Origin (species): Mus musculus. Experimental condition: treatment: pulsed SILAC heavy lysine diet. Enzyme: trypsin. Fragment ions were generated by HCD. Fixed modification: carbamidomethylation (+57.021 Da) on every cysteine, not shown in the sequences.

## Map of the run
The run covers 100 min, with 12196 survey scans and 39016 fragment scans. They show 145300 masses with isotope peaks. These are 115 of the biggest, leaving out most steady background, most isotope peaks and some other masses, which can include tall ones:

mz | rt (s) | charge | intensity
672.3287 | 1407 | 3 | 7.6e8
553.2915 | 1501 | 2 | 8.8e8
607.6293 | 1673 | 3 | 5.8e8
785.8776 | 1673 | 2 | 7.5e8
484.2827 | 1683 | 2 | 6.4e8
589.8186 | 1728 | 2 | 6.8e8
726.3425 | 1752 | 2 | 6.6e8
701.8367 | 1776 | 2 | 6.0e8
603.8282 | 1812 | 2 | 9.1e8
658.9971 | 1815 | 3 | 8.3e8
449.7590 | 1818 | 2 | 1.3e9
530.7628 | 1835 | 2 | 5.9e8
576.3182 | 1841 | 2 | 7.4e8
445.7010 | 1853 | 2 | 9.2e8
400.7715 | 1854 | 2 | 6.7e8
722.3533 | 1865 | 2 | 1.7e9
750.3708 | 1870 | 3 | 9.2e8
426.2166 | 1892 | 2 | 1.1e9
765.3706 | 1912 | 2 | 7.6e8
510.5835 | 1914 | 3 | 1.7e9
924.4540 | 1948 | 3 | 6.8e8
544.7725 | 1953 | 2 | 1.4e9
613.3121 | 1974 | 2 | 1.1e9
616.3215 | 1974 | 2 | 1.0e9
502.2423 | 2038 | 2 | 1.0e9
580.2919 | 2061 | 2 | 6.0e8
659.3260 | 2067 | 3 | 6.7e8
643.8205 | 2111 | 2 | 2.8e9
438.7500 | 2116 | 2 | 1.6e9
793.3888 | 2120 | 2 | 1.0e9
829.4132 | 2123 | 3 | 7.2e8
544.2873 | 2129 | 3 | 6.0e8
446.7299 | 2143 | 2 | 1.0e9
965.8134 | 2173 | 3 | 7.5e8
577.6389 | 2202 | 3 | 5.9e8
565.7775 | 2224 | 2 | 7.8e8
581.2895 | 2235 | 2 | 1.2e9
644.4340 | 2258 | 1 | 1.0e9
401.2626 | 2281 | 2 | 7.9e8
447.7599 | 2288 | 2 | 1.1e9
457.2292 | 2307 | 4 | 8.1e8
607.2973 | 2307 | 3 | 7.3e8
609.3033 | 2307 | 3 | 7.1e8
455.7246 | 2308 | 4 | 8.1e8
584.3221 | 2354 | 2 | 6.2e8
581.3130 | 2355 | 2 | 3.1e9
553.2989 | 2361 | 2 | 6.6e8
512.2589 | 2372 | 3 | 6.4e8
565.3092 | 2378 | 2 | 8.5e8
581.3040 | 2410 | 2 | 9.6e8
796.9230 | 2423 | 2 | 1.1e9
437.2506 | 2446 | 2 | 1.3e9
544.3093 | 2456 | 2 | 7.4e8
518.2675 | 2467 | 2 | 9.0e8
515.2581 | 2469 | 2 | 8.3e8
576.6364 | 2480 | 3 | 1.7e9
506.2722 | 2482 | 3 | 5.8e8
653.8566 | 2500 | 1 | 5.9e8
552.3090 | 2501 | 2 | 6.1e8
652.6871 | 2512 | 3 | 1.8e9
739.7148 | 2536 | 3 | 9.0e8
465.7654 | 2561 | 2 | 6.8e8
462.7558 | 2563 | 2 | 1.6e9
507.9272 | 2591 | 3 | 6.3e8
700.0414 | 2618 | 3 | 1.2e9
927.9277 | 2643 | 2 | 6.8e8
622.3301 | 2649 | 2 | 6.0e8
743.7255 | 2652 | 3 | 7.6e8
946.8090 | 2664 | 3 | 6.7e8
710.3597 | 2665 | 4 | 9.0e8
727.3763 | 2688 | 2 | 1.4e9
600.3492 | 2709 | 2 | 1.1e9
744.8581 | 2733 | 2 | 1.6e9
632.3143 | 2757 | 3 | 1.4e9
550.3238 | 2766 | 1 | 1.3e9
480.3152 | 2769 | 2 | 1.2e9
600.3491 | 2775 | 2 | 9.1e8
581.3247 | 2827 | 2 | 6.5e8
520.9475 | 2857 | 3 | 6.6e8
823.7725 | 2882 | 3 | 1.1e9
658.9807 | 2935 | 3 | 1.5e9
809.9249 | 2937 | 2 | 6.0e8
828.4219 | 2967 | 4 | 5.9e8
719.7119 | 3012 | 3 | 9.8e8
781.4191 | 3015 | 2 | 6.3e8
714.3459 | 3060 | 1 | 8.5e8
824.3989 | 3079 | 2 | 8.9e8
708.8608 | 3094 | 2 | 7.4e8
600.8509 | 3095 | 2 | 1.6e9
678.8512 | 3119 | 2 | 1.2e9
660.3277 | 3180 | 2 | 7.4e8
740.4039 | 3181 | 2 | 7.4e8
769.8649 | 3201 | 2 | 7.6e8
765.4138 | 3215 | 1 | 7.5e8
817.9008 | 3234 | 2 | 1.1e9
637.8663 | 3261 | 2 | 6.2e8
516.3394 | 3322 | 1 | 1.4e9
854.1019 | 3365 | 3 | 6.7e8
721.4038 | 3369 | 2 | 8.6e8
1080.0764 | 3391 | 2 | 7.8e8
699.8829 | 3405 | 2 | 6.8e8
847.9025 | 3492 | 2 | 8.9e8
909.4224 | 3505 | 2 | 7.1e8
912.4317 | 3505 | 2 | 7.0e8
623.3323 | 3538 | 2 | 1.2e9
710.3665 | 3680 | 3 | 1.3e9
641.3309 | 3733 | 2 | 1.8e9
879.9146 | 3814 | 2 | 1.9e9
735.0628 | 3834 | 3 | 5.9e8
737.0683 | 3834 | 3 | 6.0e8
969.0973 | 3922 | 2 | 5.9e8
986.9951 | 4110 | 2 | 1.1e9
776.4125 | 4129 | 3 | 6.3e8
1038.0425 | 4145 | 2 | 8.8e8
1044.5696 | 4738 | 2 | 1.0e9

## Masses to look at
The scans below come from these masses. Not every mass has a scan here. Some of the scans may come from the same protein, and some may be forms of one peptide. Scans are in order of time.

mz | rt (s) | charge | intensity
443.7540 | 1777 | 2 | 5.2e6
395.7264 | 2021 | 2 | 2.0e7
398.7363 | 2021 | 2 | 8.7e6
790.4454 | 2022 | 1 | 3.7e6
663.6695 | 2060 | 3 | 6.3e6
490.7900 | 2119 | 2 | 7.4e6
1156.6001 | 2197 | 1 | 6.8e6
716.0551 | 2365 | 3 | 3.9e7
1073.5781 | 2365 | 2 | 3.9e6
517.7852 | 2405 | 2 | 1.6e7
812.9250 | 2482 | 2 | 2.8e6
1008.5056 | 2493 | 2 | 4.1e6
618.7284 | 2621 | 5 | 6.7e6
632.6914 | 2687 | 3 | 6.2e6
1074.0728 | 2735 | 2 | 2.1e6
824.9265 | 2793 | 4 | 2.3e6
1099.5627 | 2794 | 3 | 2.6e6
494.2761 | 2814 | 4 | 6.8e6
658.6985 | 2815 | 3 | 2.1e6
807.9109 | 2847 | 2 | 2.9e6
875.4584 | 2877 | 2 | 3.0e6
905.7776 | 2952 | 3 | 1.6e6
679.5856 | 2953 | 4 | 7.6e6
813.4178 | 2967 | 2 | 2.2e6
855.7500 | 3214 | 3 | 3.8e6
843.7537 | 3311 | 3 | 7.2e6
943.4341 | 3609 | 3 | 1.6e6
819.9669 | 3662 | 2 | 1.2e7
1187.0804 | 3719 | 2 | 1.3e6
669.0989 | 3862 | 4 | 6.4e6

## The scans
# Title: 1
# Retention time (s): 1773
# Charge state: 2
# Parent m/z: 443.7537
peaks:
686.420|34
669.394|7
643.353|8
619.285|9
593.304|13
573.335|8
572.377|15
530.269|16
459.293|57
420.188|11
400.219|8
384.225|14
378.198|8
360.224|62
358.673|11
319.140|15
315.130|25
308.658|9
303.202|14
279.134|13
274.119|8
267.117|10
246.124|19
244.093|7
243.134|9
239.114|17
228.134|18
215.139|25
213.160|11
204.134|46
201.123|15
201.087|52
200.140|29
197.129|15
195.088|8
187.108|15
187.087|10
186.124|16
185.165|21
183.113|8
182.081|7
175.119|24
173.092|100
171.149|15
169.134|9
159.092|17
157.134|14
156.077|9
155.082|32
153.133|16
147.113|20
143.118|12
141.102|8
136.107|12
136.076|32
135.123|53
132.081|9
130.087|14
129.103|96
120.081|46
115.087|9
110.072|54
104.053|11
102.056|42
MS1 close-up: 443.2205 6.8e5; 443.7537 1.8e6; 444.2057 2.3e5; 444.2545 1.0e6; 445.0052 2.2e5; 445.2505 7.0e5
Fragment assignments: 102.06 is imm(E), 129.10 is y1-H2O, 130.09 is y1-NH3, 147.11 is y1, 173.09 is a2, 186.12 is y2-H2O, 187.11 is y2-NH3, 201.09 is b2, 204.13 is y2, 303.20 is y3, 315.13 is b3, 360.22 is y4, 384.23 is int NIVG, 459.29 is y5, 572.38 is y6, 669.39 is y7-NH3, 686.42 is y7
Potential peptides: {"AENIVGVGK": "confident"}

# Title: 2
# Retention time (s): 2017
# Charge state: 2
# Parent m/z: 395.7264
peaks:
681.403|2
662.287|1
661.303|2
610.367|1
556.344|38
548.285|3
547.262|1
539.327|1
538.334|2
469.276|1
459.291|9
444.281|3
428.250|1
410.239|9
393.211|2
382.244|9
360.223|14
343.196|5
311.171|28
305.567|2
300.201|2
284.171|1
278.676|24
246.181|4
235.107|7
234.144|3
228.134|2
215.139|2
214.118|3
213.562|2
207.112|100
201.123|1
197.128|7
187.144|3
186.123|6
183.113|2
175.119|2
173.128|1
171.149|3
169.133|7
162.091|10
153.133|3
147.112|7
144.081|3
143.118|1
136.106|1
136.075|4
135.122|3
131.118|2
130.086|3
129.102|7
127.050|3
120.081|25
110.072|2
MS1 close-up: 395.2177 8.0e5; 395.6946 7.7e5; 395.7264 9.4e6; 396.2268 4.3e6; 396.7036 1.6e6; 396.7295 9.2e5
Fragment assignments: 120.08 is imm(F), 129.10 is y1-H2O, 130.09 is y1-NH3, 147.11 is y1, 169.13 is int PV-CO, 186.12 is int VN-CO, 197.13 is int PV, 207.11 is a2, 214.12 is int VN, 235.11 is b2, 246.18 is y2, 278.68 is y5^2+, 311.17 is int PVN, 343.20 is y3-NH3, 360.22 is y3, 410.24 is int PVNV, 459.29 is y4, 556.34 is y5
Potential peptides: {"SFPVNVK": "confident"}

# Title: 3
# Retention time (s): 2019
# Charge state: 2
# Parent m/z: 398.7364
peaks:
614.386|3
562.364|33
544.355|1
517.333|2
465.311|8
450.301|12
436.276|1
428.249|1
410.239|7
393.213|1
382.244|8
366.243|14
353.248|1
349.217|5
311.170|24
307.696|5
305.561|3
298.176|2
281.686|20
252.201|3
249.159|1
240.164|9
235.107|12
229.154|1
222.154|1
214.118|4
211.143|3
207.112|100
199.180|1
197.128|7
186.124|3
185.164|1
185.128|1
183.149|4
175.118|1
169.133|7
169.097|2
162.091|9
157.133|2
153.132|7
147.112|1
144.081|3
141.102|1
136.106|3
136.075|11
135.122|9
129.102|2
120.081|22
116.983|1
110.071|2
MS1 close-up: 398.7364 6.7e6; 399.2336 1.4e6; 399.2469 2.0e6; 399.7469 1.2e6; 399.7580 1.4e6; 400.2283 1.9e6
Against scan 2, the neutral mass is about 6.02 Da heavier. The peaks in common include that scan's b2. Shifted by that mass: scan 2's y1 to 153.13, y2 to 252.20, y3 to 366.24, y4 to 465.31, y5 to 562.36.
Fragment assignments: 120.08 is imm(F), 135.12 is y1-H2O, 136.11 is y1-NH3, 153.13 is y1, 169.13 is int PV-CO, 186.12 is int VN-CO, 197.13 is int PV, 207.11 is a2, 214.12 is int VN, 235.11 is b2, 252.20 is y2, 281.69 is y5^2+, 311.17 is int PVN, 349.22 is y3-NH3, 366.24 is y3, 410.24 is int PVNV, 465.31 is y4, 562.36 is y5
Potential peptides: {"SFPVNVK(+6)": "confident"}

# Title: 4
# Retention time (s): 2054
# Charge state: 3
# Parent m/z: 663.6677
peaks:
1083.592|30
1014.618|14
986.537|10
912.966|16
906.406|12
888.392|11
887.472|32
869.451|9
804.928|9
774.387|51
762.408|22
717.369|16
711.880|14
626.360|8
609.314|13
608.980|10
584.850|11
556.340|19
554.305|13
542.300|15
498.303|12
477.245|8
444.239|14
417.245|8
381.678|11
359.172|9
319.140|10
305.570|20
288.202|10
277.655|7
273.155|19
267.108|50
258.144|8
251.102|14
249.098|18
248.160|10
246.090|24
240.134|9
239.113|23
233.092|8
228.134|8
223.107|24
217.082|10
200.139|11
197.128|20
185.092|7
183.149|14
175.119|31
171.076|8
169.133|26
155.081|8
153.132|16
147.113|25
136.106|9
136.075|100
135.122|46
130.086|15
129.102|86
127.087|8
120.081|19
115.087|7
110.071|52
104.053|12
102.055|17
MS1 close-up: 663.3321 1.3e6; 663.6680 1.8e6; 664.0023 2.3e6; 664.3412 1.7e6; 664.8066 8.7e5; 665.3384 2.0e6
Fragment assignments: 102.06 is imm(E), 110.07 is imm(H), 136.08 is imm(Y), 169.13 is int PV-CO, 175.12 is y1, 185.09 is int SP, 197.13 is int PV, 200.14 is int IN-CO, 228.13 is int IN, 239.11 is a2, 249.10 is b2-H2O, 267.11 is b2, 277.66 is y4^2+, 381.68 is b7^2+, 417.25 is y3, 444.24 is y7^2+, 477.25 is b4, 542.30 is y9^2+, 554.31 is y4, 717.37 is y5, 774.39 is y6, 887.47 is y7, 888.39 is b9-H2O, 906.41 is b9, 986.54 is y8, 1083.59 is y9
Potential peptides: {"HEPINNGGSPVIGYHLER": "confident"}

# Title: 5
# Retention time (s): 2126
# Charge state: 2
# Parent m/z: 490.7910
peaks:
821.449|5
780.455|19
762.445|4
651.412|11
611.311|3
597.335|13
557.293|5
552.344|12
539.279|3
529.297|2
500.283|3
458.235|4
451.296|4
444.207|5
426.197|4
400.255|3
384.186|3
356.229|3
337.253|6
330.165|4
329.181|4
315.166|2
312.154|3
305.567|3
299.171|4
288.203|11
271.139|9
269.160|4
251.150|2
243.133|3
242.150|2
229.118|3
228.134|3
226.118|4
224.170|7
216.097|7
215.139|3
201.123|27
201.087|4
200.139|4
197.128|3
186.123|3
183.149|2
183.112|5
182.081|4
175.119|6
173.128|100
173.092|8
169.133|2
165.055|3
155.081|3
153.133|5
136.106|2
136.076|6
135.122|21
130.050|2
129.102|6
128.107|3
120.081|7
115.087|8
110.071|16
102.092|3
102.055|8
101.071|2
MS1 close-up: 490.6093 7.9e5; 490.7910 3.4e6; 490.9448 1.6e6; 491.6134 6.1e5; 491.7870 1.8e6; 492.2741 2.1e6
Fragment assignments: 102.06 is imm(E), 135.12 is y1-H2O, 136.11 is y1-NH3, 153.13 is y1, 173.13 is a2, 183.11 is b2-H2O, 200.14 is int NI-CO, 201.12 is b2, 215.14 is int LE-CO, 216.10 is int TN, 224.17 is y2, 228.13 is int NI, 229.12 is int EV, 243.13 is int LE, 299.17 is int NIA, 312.15 is b3-H2O, 315.17 is int VTN, 329.18 is int TNI, 330.17 is b3, 337.25 is y3, 444.21 is int EVTN, 451.30 is y4, 552.34 is y5, 651.41 is y6, 762.45 is y7-H2O, 780.46 is y7
Potential peptides: {"SLEVTNIAK(+6)": "confident"}

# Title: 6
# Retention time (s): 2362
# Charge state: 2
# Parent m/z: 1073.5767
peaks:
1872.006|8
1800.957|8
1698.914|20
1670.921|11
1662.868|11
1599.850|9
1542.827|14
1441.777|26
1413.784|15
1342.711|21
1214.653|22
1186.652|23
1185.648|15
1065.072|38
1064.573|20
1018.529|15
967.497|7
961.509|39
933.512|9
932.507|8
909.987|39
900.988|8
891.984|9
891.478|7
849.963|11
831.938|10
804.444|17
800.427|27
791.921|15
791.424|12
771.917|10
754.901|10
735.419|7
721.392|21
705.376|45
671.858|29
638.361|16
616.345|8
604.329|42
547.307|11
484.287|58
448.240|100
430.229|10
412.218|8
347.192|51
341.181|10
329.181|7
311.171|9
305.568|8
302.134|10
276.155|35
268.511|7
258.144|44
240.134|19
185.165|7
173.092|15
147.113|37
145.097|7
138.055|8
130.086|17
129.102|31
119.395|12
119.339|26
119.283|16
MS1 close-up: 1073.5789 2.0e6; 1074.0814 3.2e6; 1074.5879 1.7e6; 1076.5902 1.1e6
Fragment assignments: 129.10 is y1-H2O, 130.09 is y1-NH3, 145.10 is int TA-CO, 147.11 is y1, 173.09 is int TA, 185.17 is a2, 258.14 is y2-H2O, 276.16 is y2, 302.13 is int TAE, 329.18 is y3-H2O, 347.19 is y3, 430.23 is y4-H2O, 448.24 is y4, 484.29 is b4, 547.31 is y5, 604.33 is y6, 638.36 is b6, 671.86 is b13^2+, 705.38 is y7, 721.39 is b14^2+, 735.42 is b7, 754.90 is y15^2+, 771.92 is b15^2+, 791.42 is b16-H2O^2+, 791.92 is b16-NH3^2+, 800.43 is b16^2+, 804.44 is y8, 831.94 is y17^2+, 849.96 is b17^2+, 891.48 is b18-H2O^2+, 891.98 is b18-H2O^2+ iso1, 900.99 is y18-H2O^2+, 909.99 is y18^2+, 932.51 is y9, 933.51 is a9, 961.51 is b9, 967.50 is y19^2+, 1018.53 is b10, 1064.57 is parent-H2O^2+, 1065.07 is parent-NH3^2+, 1185.65 is y12, 1186.65 is a12, 1214.65 is b12, 1342.71 is b13, 1413.78 is a14, 1441.78 is b14, 1542.83 is b15, 1599.85 is b16, 1662.87 is y17, 1670.92 is a17, 1698.91 is b17, 1800.96 is y18-H2O
Potential peptides: {"VLDRPGPPEGPVQVTGVTAEK": "confident"}

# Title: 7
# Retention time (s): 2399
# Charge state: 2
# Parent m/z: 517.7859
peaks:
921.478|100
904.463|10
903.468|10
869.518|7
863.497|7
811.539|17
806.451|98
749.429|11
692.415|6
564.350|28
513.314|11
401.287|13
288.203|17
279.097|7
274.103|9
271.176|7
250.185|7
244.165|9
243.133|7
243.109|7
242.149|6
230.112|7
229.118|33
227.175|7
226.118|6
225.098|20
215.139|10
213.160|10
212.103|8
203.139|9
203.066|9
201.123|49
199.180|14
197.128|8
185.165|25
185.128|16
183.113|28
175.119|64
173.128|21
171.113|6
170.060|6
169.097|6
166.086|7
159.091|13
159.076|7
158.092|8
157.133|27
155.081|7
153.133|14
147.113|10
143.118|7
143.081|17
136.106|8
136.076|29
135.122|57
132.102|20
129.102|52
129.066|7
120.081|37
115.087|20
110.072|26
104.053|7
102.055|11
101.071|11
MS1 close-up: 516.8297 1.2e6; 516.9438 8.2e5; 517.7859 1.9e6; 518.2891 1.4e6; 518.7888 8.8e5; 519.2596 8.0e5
Fragment assignments: 101.07 is imm(Q), 136.08 is imm(Y), 158.09 is y1-NH3, 175.12 is y1, 199.18 is int IL-CO, 201.12 is a2, 227.18 is int IL, 229.12 is b2, 243.11 is int GGQ, 271.18 is y2-NH3, 288.20 is y2, 401.29 is y3, 564.35 is y4, 692.42 is y5, 749.43 is y6, 806.45 is y7, 903.47 is y8-H2O, 921.48 is y8
Potential peptides: {"IDGGQYILR": "confident"}

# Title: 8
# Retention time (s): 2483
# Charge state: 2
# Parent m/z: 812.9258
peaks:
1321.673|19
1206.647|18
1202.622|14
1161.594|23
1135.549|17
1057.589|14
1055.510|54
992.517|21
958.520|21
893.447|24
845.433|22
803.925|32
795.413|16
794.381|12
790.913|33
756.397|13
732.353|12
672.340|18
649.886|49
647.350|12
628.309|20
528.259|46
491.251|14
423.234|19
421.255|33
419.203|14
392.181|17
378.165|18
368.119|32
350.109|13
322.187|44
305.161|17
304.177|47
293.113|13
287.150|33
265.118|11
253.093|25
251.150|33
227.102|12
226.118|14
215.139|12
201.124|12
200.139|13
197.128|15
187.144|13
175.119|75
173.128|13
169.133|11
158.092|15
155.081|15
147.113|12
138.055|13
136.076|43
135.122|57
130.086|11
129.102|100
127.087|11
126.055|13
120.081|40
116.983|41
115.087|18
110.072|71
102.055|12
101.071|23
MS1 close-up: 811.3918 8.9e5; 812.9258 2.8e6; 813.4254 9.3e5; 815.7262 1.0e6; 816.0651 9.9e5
Fragment assignments: 102.06 is imm(E), 120.08 is imm(F), 158.09 is y1-NH3, 175.12 is y1, 287.15 is b2-NH3, 304.18 is b2, 305.16 is y2-NH3, 322.19 is y2, 378.17 is int ETF, 419.20 is b3, 423.23 is y3, 794.38 is y7, 803.93 is parent-H2O^2+, 893.45 is y8, 992.52 is y9, 1202.62 is b11, 1206.65 is y11, 1321.67 is y12
Potential peptides: {"FRDTIVVNAGETFR": "confident"}

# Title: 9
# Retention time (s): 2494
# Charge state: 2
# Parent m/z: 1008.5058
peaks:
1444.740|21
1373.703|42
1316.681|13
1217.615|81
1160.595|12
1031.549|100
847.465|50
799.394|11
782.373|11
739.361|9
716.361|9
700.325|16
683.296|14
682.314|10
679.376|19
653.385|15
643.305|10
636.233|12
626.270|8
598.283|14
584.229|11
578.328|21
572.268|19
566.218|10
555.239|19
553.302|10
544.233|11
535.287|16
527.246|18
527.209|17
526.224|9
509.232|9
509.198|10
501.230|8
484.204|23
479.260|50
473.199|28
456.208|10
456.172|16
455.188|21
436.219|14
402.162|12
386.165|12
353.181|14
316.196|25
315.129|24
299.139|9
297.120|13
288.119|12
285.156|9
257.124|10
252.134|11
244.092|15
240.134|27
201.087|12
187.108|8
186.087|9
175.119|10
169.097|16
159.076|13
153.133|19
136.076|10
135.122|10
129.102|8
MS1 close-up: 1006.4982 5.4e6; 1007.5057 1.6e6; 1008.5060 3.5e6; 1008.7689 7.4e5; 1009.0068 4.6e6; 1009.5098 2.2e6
Fragment assignments: 135.12 is y1-H2O, 136.08 is imm(Y), 153.13 is y1, 159.08 is int SA, 169.10 is b2-H2O, 186.09 is int NA, 187.11 is b2, 201.09 is int AE, 240.13 is b3-H2O, 244.09 is int EN, 257.12 is int NAA, 285.16 is int AGVG, 288.12 is int SAE, 297.12 is int AEN-H2O, 315.13 is int AEN, 316.20 is y2, 353.18 is int PSPA, 386.17 is int AENA, 402.16 is int SAEN, 479.26 is y3, 484.20 is b5-NH3, 501.23 is b5, 527.25 is int TVYY, 553.30 is int PSPATV, 555.24 is b6-NH3, 572.27 is b6, 578.33 is y4, 643.31 is b7, 679.38 is y5, 682.31 is b8-H2O, 683.30 is b8-NH3, 700.33 is b8, 782.37 is b9-NH3, 799.39 is b9, 847.47 is y7, 1031.55 is y9, 1160.60 is y10, 1217.62 is y11, 1316.68 is y12, 1373.70 is y13, 1444.74 is y14
Potential peptides: {"VSAENAAGVGEPSPATVYYK(+6)": "confident"}

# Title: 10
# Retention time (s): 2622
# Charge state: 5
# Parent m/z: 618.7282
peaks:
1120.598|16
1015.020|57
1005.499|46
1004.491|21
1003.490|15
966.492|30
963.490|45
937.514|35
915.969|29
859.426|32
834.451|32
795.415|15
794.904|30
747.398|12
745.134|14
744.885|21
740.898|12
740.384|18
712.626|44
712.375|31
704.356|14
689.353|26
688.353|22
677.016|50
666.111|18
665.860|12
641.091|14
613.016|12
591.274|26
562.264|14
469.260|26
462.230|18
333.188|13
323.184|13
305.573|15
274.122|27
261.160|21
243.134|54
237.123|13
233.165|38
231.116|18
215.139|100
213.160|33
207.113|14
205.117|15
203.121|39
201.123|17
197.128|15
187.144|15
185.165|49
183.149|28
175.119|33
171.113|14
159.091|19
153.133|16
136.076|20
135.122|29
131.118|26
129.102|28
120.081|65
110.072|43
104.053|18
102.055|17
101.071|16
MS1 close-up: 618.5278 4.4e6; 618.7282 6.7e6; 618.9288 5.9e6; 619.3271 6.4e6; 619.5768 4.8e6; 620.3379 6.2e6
Fragment assignments: 102.06 is imm(E), 110.07 is imm(H), 159.09 is imm(W), 175.12 is y1, 215.14 is a2, 243.13 is b2, 323.18 is int HGK, 333.19 is y3, 462.23 is y4, 591.27 is y5, 677.02 is y17^3+, 704.36 is y6, 794.90 is y13^2+, 859.43 is y14^2+, 915.97 is y15^2+, 966.49 is y16^2+, 1015.02 is y17^2+
Potential peptides: {"LEADVHGKPLPTIEWLRGDKEIEESAR isolated at M+1": "probable"}

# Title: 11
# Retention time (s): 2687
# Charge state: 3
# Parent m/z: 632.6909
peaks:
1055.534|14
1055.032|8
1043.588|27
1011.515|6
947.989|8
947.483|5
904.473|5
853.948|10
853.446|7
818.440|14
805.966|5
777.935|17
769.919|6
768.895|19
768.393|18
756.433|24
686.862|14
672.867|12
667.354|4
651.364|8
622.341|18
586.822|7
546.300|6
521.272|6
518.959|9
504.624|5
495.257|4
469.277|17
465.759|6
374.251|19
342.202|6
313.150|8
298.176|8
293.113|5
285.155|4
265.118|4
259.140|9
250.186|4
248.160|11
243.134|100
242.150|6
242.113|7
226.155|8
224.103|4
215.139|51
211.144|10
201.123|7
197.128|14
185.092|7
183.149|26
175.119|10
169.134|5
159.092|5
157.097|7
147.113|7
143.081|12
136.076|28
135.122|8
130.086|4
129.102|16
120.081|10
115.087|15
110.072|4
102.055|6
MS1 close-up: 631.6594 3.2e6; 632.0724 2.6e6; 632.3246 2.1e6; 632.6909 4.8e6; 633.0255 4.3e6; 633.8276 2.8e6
Fragment assignments: 102.06 is imm(E), 129.10 is y1-H2O, 130.09 is y1-NH3, 147.11 is y1, 159.09 is imm(W), 215.14 is a2, 243.13 is b2, 248.16 is y2, 298.18 is int PIS, 342.20 is b3, 518.96 is y14^3+, 521.27 is y4, 672.87 is y12^2+, 777.94 is y14^2+, 818.44 is y7, 1043.59 is y9
Potential peptides: {"IEVPISGR(cit)PKPSISWTK": "probable"}

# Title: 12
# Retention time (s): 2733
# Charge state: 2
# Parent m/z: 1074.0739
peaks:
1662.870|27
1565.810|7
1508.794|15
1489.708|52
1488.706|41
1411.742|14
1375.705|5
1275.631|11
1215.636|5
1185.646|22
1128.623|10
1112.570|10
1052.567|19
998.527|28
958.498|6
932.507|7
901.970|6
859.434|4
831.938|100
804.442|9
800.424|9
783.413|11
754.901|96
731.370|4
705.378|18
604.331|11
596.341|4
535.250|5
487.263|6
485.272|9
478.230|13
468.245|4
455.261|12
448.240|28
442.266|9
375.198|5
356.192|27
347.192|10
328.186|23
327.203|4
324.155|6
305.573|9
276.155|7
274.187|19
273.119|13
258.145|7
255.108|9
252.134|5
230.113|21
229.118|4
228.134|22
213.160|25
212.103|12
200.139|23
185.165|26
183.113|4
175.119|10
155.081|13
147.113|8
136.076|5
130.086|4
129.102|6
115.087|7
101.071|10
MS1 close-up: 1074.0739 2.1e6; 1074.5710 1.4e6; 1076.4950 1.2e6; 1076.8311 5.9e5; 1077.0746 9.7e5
Compared with scan 6, the neutral mass is about 0.99 Da heavier. Shared peaks include that scan's y6, y7, y8, y9, y12, y15^2+, y17 and y17^2+. Moved by the same mass: scan 6's b4 to 485.27, b12 to 1215.64.
Fragment assignments: 101.07 is imm(Q), 129.10 is y1-H2O, 130.09 is y1-NH3, 147.11 is y1, 155.08 is int PG, 185.17 is a2, 200.14 is int VQ-CO, 213.16 is b2, 228.13 is int VQ, 229.12 is int LD, 252.13 is int PGP, 258.15 is y2-H2O, 273.12 is int DR(cit), 276.16 is y2, 324.16 is int PPE, 327.20 is int VQV, 328.19 is b3, 347.19 is y3, 448.24 is y4, 468.25 is b4-NH3, 478.23 is int PGPPE, 485.27 is b4, 535.25 is int PGPPEG, 604.33 is y6, 705.38 is y7, 754.90 is y15^2+, 783.41 is y16^2+, 804.44 is y8, 831.94 is y17^2+, 901.97 is y18-NH3^2+, 932.51 is y9, 1128.62 is y11, 1185.65 is y12, 1215.64 is b12, 1411.74 is y14, 1508.79 is y15, 1565.81 is y16, 1662.87 is y17
Potential peptides: {"VLDR(cit)PGPPEGPVQVTGVTAEK": "probable"}

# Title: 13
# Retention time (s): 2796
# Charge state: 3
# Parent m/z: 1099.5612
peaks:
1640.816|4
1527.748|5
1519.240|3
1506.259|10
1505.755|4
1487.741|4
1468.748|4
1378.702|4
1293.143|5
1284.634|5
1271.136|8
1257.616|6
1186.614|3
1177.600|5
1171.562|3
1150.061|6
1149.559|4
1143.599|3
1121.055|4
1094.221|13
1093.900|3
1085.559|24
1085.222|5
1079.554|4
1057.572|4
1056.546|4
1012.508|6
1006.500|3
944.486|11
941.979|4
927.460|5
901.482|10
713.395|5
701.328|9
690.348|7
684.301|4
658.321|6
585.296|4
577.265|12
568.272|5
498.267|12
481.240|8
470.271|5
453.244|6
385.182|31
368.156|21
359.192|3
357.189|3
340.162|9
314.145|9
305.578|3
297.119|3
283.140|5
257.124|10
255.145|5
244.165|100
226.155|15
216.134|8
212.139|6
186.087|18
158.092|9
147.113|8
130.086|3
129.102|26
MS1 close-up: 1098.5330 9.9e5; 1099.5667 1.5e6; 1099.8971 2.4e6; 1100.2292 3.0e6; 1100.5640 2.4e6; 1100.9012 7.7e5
Fragment assignments: 129.10 is y1-H2O, 130.09 is y1-NH3, 147.11 is y1, 158.09 is a2, 186.09 is b2, 216.13 is int SK, 226.16 is y2-H2O, 244.17 is y2, 255.15 is int PR(cit), 257.12 is b3, 297.12 is b4-NH3, 314.15 is b4, 357.19 is a5, 359.19 is y3, 368.16 is b5-NH3, 385.18 is b5, 470.27 is a6, 481.24 is b6-NH3, 498.27 is b6, 568.27 is b7-NH3, 577.27 is y5, 585.30 is b7, 690.35 is y6, 701.33 is int PR(cit)ISMD, 713.40 is b8, 927.46 is y8-NH3, 941.98 is b20^2+, 944.49 is y8, 1006.50 is b21^2+, 1012.51 is b11, 1057.57 is y9, 1186.61 is y10, 1257.62 is b14, 1640.82 is y14-NH3
Potential peptides: {"NAAGAISKPSDSTGPITAKDEVELPR(cit)ISMDPK": "probable"}

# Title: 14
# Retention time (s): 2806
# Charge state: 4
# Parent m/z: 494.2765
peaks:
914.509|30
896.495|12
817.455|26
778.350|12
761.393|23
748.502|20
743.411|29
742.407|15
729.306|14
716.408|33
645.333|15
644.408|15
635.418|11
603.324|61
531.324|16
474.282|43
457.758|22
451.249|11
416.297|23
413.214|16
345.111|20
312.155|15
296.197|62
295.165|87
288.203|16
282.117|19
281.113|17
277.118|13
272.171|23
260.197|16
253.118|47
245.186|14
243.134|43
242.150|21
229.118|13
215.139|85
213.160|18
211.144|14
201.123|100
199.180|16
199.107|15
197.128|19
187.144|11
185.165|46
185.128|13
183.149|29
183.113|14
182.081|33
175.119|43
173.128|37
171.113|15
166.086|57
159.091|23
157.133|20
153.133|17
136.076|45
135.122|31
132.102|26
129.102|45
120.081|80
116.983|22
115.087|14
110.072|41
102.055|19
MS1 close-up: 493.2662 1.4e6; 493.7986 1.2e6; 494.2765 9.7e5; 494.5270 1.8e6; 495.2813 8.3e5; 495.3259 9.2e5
Fragment assignments: 102.06 is imm(E), 110.07 is imm(H), 159.09 is imm(W), 175.12 is y1, 215.14 is a2, 243.13 is b2, 288.20 is y2, 457.76 is y7^2+, 474.28 is y3, 603.32 is y4, 716.41 is y5, 817.46 is y6, 896.50 is y7-H2O, 914.51 is y7
Potential peptides: {"LEADVHGKPLPTIEWLR": "confident"}

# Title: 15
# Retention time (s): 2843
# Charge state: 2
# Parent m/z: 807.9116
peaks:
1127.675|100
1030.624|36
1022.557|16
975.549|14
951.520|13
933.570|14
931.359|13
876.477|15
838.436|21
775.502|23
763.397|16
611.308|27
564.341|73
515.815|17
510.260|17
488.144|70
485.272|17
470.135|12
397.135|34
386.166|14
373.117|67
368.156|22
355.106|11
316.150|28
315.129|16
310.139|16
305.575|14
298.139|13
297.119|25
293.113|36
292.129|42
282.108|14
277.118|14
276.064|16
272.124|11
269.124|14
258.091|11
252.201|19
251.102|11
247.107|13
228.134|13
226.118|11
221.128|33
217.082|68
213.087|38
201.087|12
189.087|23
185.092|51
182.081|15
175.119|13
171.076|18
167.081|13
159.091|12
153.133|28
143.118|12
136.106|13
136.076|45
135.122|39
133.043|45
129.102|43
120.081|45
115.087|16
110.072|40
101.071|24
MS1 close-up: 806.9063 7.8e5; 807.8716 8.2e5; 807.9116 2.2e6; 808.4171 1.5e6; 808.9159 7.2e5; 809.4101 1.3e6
Fragment assignments: 133.04 is imm(C(cam)), 135.12 is y1-H2O, 136.11 is y1-NH3, 153.13 is y1, 185.09 is a2, 213.09 is b2, 252.20 is y2, 298.14 is int PEA, 310.14 is int DPP, 355.11 is b3-H2O, 373.12 is b3, 470.14 is b4-H2O, 488.14 is b4, 515.82 is y10^2+, 564.34 is y11^2+, 775.50 is y7, 933.57 is y9, 1030.62 is y10, 1127.68 is y11
Potential peptides: {"DPCDPPGTPEAIIVK(+6)": "confident"}

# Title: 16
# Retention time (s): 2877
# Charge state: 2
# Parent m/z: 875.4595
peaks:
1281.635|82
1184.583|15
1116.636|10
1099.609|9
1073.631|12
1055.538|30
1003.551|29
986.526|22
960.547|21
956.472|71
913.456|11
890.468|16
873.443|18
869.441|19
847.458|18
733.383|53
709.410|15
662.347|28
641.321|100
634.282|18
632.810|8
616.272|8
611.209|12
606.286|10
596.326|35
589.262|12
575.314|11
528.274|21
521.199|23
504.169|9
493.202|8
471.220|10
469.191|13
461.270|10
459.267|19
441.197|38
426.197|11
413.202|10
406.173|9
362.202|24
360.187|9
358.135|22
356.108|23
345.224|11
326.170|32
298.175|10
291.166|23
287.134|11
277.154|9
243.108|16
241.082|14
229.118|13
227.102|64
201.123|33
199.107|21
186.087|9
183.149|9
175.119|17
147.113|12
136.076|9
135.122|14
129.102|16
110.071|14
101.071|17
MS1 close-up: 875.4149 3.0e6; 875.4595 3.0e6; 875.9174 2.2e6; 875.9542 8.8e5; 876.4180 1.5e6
Against scan 7, the neutral mass is about 715.35 Da heavier. Recurring here: that scan's b2. Shifted by that mass: that scan's y1 to 890.47 (y9 here), y2 to 1003.55 (y10 here), y3 to 1116.64 (y11 here).
Fragment assignments: 101.07 is imm(Q), 129.10 is y1-H2O, 136.08 is imm(Y), 147.11 is y1, 201.12 is a2, 229.12 is b2, 243.11 is int GGQ, 291.17 is y3, 358.14 is int DGGQ, 362.20 is y4, 406.17 is int GGQY, 461.27 is y5, 471.22 is b5, 575.31 is y6, 606.29 is a6, 616.27 is b6-H2O, 634.28 is b6, 662.35 is y7, 733.38 is y8, 873.44 is y9-NH3, 890.47 is y9, 986.53 is y10-NH3, 1003.55 is y10, 1099.61 is y11-NH3, 1116.64 is y11
Potential peptides: {"IDGGQYILR(cit)ASNVAGSK": "probable"}

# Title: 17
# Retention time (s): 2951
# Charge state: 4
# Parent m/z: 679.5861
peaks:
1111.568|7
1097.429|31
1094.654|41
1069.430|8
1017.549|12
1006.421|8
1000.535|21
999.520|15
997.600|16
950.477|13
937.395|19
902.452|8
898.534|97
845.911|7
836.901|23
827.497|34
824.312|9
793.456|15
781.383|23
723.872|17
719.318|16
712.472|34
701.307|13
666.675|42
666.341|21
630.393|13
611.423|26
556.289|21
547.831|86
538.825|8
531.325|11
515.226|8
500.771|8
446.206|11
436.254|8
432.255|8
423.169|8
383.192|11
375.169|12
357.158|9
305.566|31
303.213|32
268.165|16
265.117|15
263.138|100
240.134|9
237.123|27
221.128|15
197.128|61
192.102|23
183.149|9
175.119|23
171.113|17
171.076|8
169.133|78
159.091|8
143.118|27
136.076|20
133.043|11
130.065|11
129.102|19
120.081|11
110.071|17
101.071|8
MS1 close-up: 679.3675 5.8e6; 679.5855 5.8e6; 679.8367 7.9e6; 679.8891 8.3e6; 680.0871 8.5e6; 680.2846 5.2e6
Fragment assignments: 101.07 is imm(Q), 110.07 is imm(H), 133.04 is a1, 136.08 is imm(Y), 159.09 is imm(W), 175.12 is y1, 303.21 is y2, 357.16 is b3-H2O, 375.17 is b3, 432.26 is y3, 436.25 is int PPLQ, 446.21 is b4, 531.33 is y4, 630.39 is y5, 666.34 is y18^3+, 666.68 is y18^3+ iso1, 701.31 is b6-H2O, 719.32 is b6, 723.87 is y13^2+, 781.38 is y14^2+, 793.46 is y6, 836.90 is y15-NH3^2+, 950.48 is y17^2+, 1017.55 is y8
Potential peptides: {"CTLAWSPPLQDGGSDISHYVVEKR": "confident"}

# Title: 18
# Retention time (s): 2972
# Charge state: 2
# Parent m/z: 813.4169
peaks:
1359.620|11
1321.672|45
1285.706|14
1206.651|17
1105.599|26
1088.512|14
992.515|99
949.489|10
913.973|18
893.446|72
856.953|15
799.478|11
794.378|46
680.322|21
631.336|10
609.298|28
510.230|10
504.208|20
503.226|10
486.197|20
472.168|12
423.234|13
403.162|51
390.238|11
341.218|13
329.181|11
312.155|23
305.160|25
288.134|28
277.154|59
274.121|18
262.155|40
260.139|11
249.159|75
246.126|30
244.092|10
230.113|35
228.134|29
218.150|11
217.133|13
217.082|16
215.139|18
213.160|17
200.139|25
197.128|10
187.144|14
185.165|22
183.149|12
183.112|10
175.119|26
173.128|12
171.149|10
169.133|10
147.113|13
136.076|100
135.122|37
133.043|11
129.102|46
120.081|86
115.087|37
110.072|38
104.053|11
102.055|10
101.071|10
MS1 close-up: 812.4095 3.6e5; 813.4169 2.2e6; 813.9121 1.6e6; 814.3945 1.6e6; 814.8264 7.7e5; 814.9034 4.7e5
Relative to scan 8, the neutral mass is about 0.98 Da heavier. Shared peaks include that scan's y1, y3, y7, y8, y9, y11 and y12. Shifted by that mass: that scan's b2 to 305.16.
Fragment assignments: 102.06 is imm(E), 120.08 is imm(F), 175.12 is y1, 288.13 is b2-NH3, 305.16 is b2, 403.16 is b3-NH3, 423.23 is y3, 503.23 is b4-H2O, 504.21 is b4-NH3, 609.30 is y5, 794.38 is y7, 893.45 is y8, 992.52 is y9, 1105.60 is y10, 1206.65 is y11, 1321.67 is y12
Potential peptides: {"FR(cit)DTIVVNAGETFR": "probable"}

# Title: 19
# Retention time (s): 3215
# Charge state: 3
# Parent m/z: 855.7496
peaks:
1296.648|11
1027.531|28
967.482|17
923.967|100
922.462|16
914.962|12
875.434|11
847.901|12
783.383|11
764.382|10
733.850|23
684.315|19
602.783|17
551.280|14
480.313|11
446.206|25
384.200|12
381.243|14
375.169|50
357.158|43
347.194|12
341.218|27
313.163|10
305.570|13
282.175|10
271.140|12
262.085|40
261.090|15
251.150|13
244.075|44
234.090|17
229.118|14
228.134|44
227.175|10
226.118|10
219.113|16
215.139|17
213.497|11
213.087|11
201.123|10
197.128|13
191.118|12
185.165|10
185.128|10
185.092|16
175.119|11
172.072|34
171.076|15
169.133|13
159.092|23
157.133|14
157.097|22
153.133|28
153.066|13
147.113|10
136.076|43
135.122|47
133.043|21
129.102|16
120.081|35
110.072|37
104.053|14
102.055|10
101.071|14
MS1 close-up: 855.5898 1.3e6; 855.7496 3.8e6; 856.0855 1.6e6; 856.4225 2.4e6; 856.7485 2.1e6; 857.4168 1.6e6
Relative to scan 17, this peptide measures about 150.09 Da lighter. The peaks in common include that scan's b3 and b4. Moved by the same mass, divided by the ion's charge: scan 17's y3 to 282.18 (y2 here), y4 to 381.24 (y3 here), y5 to 480.31 (y4 here), y17^2+ to 875.43 (y16^2+ here).
Fragment assignments: 101.07 is imm(Q), 102.06 is imm(E), 110.07 is imm(H), 133.04 is a1, 135.12 is y1-H2O, 136.08 is imm(Y), 153.13 is y1, 157.10 is int SP-CO, 157.13 is int LA-CO, 159.09 is imm(W), 185.09 is int SP, 185.13 is int LA, 197.13 is int TL-H2O, 201.12 is int IS, 215.14 is int TL, 229.12 is int DI, 234.09 is a2, 244.08 is b2-H2O, 262.09 is b2, 282.18 is y2, 357.16 is b3-H2O, 375.17 is b3, 381.24 is y3, 446.21 is b4, 480.31 is y4, 551.28 is int PPLQD, 875.43 is y16^2+, 914.96 is y17-H2O^2+, 923.97 is y17^2+, 967.48 is y18^2+, 1296.65 is y12
Potential peptides: {"CTLAWSPPLQDGGSDISHYVVEK(+6)": "confident"}

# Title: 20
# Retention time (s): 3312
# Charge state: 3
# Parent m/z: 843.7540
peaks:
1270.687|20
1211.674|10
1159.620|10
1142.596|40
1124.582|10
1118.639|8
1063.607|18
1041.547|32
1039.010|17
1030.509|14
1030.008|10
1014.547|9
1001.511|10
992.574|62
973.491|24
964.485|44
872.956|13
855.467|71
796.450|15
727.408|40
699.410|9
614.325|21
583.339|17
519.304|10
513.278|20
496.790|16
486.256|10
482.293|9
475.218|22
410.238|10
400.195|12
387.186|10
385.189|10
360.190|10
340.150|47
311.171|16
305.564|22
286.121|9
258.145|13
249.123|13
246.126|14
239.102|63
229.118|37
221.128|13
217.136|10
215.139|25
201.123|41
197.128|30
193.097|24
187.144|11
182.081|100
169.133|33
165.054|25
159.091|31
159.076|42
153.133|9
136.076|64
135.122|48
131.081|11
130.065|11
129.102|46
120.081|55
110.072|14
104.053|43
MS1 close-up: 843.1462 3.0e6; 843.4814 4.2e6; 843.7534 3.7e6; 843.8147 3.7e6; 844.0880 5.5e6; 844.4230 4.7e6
Fragment assignments: 104.05 is imm(M), 131.08 is int TG-CO, 136.08 is imm(Y), 159.08 is int TG, 159.09 is imm(W), 169.13 is int PV-CO, 182.08 is y1, 187.14 is int IT-CO, 197.13 is int PV, 215.14 is int IT, 239.10 is y2, 340.15 is y3, 360.19 is int PVY, 400.20 is b3, 475.22 is int PVYD, 513.28 is b4, 614.33 is b5, 699.41 is a6, 727.41 is b6, 855.47 is b7, 872.96 is b14^2+, 964.49 is b17-H2O^2+, 973.49 is b17^2+, 1030.01 is b18-H2O^2+, 1030.51 is b18-H2O^2+ iso1, 1039.01 is b18^2+, 1041.55 is b8, 1124.58 is b9-H2O, 1142.60 is b9, 1270.69 is b10
Potential peptides: {"RNEITLQWTKPVYDGGSMITGY": "confident"}

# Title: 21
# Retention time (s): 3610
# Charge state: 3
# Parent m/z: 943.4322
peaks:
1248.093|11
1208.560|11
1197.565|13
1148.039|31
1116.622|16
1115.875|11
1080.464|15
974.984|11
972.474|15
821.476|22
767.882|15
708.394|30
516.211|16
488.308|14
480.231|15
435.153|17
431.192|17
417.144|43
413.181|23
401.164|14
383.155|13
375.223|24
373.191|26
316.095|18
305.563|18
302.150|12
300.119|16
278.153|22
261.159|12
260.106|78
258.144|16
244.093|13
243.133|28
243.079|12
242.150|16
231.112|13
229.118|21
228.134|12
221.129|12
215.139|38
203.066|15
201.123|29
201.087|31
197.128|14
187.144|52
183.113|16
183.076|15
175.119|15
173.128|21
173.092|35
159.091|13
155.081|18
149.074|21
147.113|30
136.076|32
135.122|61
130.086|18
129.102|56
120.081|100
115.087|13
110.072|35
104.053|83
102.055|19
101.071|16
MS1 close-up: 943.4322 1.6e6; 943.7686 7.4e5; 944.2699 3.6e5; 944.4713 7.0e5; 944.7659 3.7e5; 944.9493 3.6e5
Fragment assignments: 102.06 is imm(E), 104.05 is imm(M), 129.10 is y1-H2O, 130.09 is y1-NH3, 136.08 is imm(Y), 147.11 is y1, 159.09 is imm(W), 203.07 is b2, 258.14 is y2-H2O, 300.12 is int PDS, 316.10 is b3-H2O, 375.22 is y3, 417.14 is b4-H2O, 435.15 is b4, 488.31 is y4, 516.21 is b5-H2O, 708.39 is y6, 821.48 is y7, 974.98 is y18^2+, 1080.46 is b20-H2O^2+, 1148.04 is y20^2+, 1197.57 is y21^2+, 1248.09 is y22^2+
Potential peptides: {"DSMTVCWNRPDSDGGSEIIGYIVEK": "probable"}

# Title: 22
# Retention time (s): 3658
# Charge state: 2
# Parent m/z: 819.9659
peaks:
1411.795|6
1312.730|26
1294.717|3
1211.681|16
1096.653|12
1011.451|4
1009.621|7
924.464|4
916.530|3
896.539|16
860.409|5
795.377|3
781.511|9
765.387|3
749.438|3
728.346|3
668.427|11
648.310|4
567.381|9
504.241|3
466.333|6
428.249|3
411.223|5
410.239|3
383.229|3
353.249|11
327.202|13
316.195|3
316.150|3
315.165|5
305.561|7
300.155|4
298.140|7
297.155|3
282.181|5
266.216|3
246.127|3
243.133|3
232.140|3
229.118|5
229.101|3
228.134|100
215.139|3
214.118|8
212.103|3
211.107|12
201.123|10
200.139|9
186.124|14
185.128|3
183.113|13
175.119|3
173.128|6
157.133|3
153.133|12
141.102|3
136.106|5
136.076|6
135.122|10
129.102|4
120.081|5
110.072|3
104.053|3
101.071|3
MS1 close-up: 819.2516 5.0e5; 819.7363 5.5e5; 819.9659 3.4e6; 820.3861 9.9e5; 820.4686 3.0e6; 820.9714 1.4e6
Fragment assignments: 135.12 is y1-H2O, 136.11 is y1-NH3, 153.13 is y1, 173.13 is int VT-CO, 183.11 is int VT-H2O, 186.12 is int NV-CO, 200.14 is a2, 201.12 is int VT, 211.11 is b2-NH3, 214.12 is int NV, 215.14 is int LT, 228.13 is b2, 229.12 is int LD, 266.22 is y2, 297.16 is int NVT-H2O, 298.14 is int VTD-H2O, 315.17 is int NVT, 316.15 is int VTD, 327.20 is b3, 353.25 is y3, 410.24 is b4-H2O, 411.22 is b4-NH3, 428.25 is b4, 466.33 is y4, 567.38 is y5, 668.43 is y6, 781.51 is y7, 896.54 is y8, 1009.62 is y9, 1096.65 is y10, 1211.68 is y11, 1294.72 is y12-H2O, 1312.73 is y12, 1411.80 is y13
Potential peptides: {"INVTDSLDLTTLSIK(+6)": "confident"}

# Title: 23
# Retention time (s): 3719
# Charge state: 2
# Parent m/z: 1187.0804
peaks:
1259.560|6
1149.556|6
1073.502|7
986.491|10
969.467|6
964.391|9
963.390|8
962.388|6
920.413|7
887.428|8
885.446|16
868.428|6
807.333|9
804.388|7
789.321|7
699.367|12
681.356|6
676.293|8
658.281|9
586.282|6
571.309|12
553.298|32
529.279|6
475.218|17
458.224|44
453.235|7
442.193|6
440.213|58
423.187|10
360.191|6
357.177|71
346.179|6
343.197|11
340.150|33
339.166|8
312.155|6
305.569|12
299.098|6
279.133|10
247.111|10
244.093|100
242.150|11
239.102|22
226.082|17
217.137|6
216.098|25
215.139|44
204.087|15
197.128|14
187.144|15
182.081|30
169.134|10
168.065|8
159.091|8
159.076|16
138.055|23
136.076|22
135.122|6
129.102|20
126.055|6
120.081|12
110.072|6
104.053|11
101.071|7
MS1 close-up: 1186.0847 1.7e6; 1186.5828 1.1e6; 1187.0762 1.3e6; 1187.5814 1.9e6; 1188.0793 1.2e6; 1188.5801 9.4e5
Compared with scan 20, this peptide measures about 156.09 Da lighter. Recurring here: scan 20's y1, y2 and y3. Shifted by that mass: scan 20's b4 to 357.18 (b3 here), b5 to 458.22 (b4 here), b6 to 571.31 (b5 here), b7 to 699.37 (b6 here), b8 to 885.45 (b7 here).
Fragment assignments: 101.07 is imm(Q), 104.05 is imm(M), 136.08 is imm(Y), 159.08 is int TG, 159.09 is imm(W), 169.13 is int PV-CO, 182.08 is y1, 187.14 is int IT-CO, 197.13 is int PV, 215.14 is int IT, 216.10 is a2, 226.08 is b2-H2O, 239.10 is y2, 242.15 is int LQ, 244.09 is b2, 339.17 is b3-H2O, 340.15 is y3, 343.20 is int TLQ, 346.18 is int MIT, 357.18 is b3, 360.19 is int PVY, 440.21 is b4-H2O, 453.24 is y4, 458.22 is b4, 475.22 is int PVYD, 529.28 is int TLQW, 553.30 is b5-H2O, 571.31 is b5, 681.36 is b6-H2O, 699.37 is b6, 885.45 is b7, 969.47 is b8-NH3, 986.49 is b8, 1259.56 is y12
Potential peptides: {"NEITLQWTKPVYDGGSMITGY": "confident"}

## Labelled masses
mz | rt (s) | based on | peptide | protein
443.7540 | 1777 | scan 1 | AENIVGVGK | Ttn
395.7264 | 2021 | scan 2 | SFPVNVK | Ttn
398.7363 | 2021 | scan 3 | SFPVNVK(+6) | Ttn
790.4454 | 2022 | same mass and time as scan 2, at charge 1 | SFPVNVK | Ttn
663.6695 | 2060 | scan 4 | HEPINNGGSPVIGYHLER | Ttn
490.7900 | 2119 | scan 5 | SLEVTNIAK(+6) | Ttn
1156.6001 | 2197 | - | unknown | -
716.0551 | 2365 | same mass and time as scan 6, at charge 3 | VLDRPGPPEGPVQVTGVTAEK | Ttn
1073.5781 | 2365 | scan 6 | VLDRPGPPEGPVQVTGVTAEK | Ttn
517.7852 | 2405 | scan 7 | IDGGQYILR | Ttn
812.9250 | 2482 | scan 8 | FRDTIVVNAGETFR | Ttn
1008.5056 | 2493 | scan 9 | VSAENAAGVGEPSPATVYYK(+6) | Ttn
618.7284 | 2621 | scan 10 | LEADVHGKPLPTIEWLRGDKEIEESAR isolated at M+1 | Ttn
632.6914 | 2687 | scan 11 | IEVPISGR(cit)PKPSISWTK | Ttn
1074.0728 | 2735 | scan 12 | VLDR(cit)PGPPEGPVQVTGVTAEK | Ttn
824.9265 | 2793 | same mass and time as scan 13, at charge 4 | NAAGAISKPSDSTGPITAKDEVELPR(cit)ISMDPK | Ttn
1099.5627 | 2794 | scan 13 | NAAGAISKPSDSTGPITAKDEVELPR(cit)ISMDPK | Ttn
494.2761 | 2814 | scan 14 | LEADVHGKPLPTIEWLR | Ttn
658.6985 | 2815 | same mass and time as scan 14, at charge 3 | LEADVHGKPLPTIEWLR | Ttn
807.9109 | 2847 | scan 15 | DPCDPPGTPEAIIVK(+6) | Ttn
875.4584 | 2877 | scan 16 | IDGGQYILR(cit)ASNVAGSK | Ttn
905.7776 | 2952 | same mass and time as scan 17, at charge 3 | CTLAWSPPLQDGGSDISHYVVEKR | Ttn
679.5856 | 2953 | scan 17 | CTLAWSPPLQDGGSDISHYVVEKR | Ttn
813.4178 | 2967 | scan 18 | FR(cit)DTIVVNAGETFR | Ttn
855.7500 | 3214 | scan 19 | CTLAWSPPLQDGGSDISHYVVEK(+6) | Ttn
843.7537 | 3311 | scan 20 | RNEITLQWTKPVYDGGSMITGY | Ttn
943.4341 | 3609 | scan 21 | DSMTVCWNRPDSDGGSEIIGYIVEK | Ttn
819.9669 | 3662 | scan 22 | INVTDSLDLTTLSIK(+6) | Ttn
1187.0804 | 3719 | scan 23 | NEITLQWTKPVYDGGSMITGY | Ttn
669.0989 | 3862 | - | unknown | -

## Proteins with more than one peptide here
- Scans 1, 2, 3, 4, 5, 6, 7, 8, 9, 10, 11, 12, 13, 14, 15, 16, 17, 18, 19, 20, 21, 22 and 23: 20 peptides of Titin (Ttn, A2ASS6). These scans cover residues 25038-25054, 25065-25079, 25233-25250, 25288-25296, 25308-25344, 25388-25460, 25480-25548, 25613-25646 and 25682-25701 of its 35213 residues.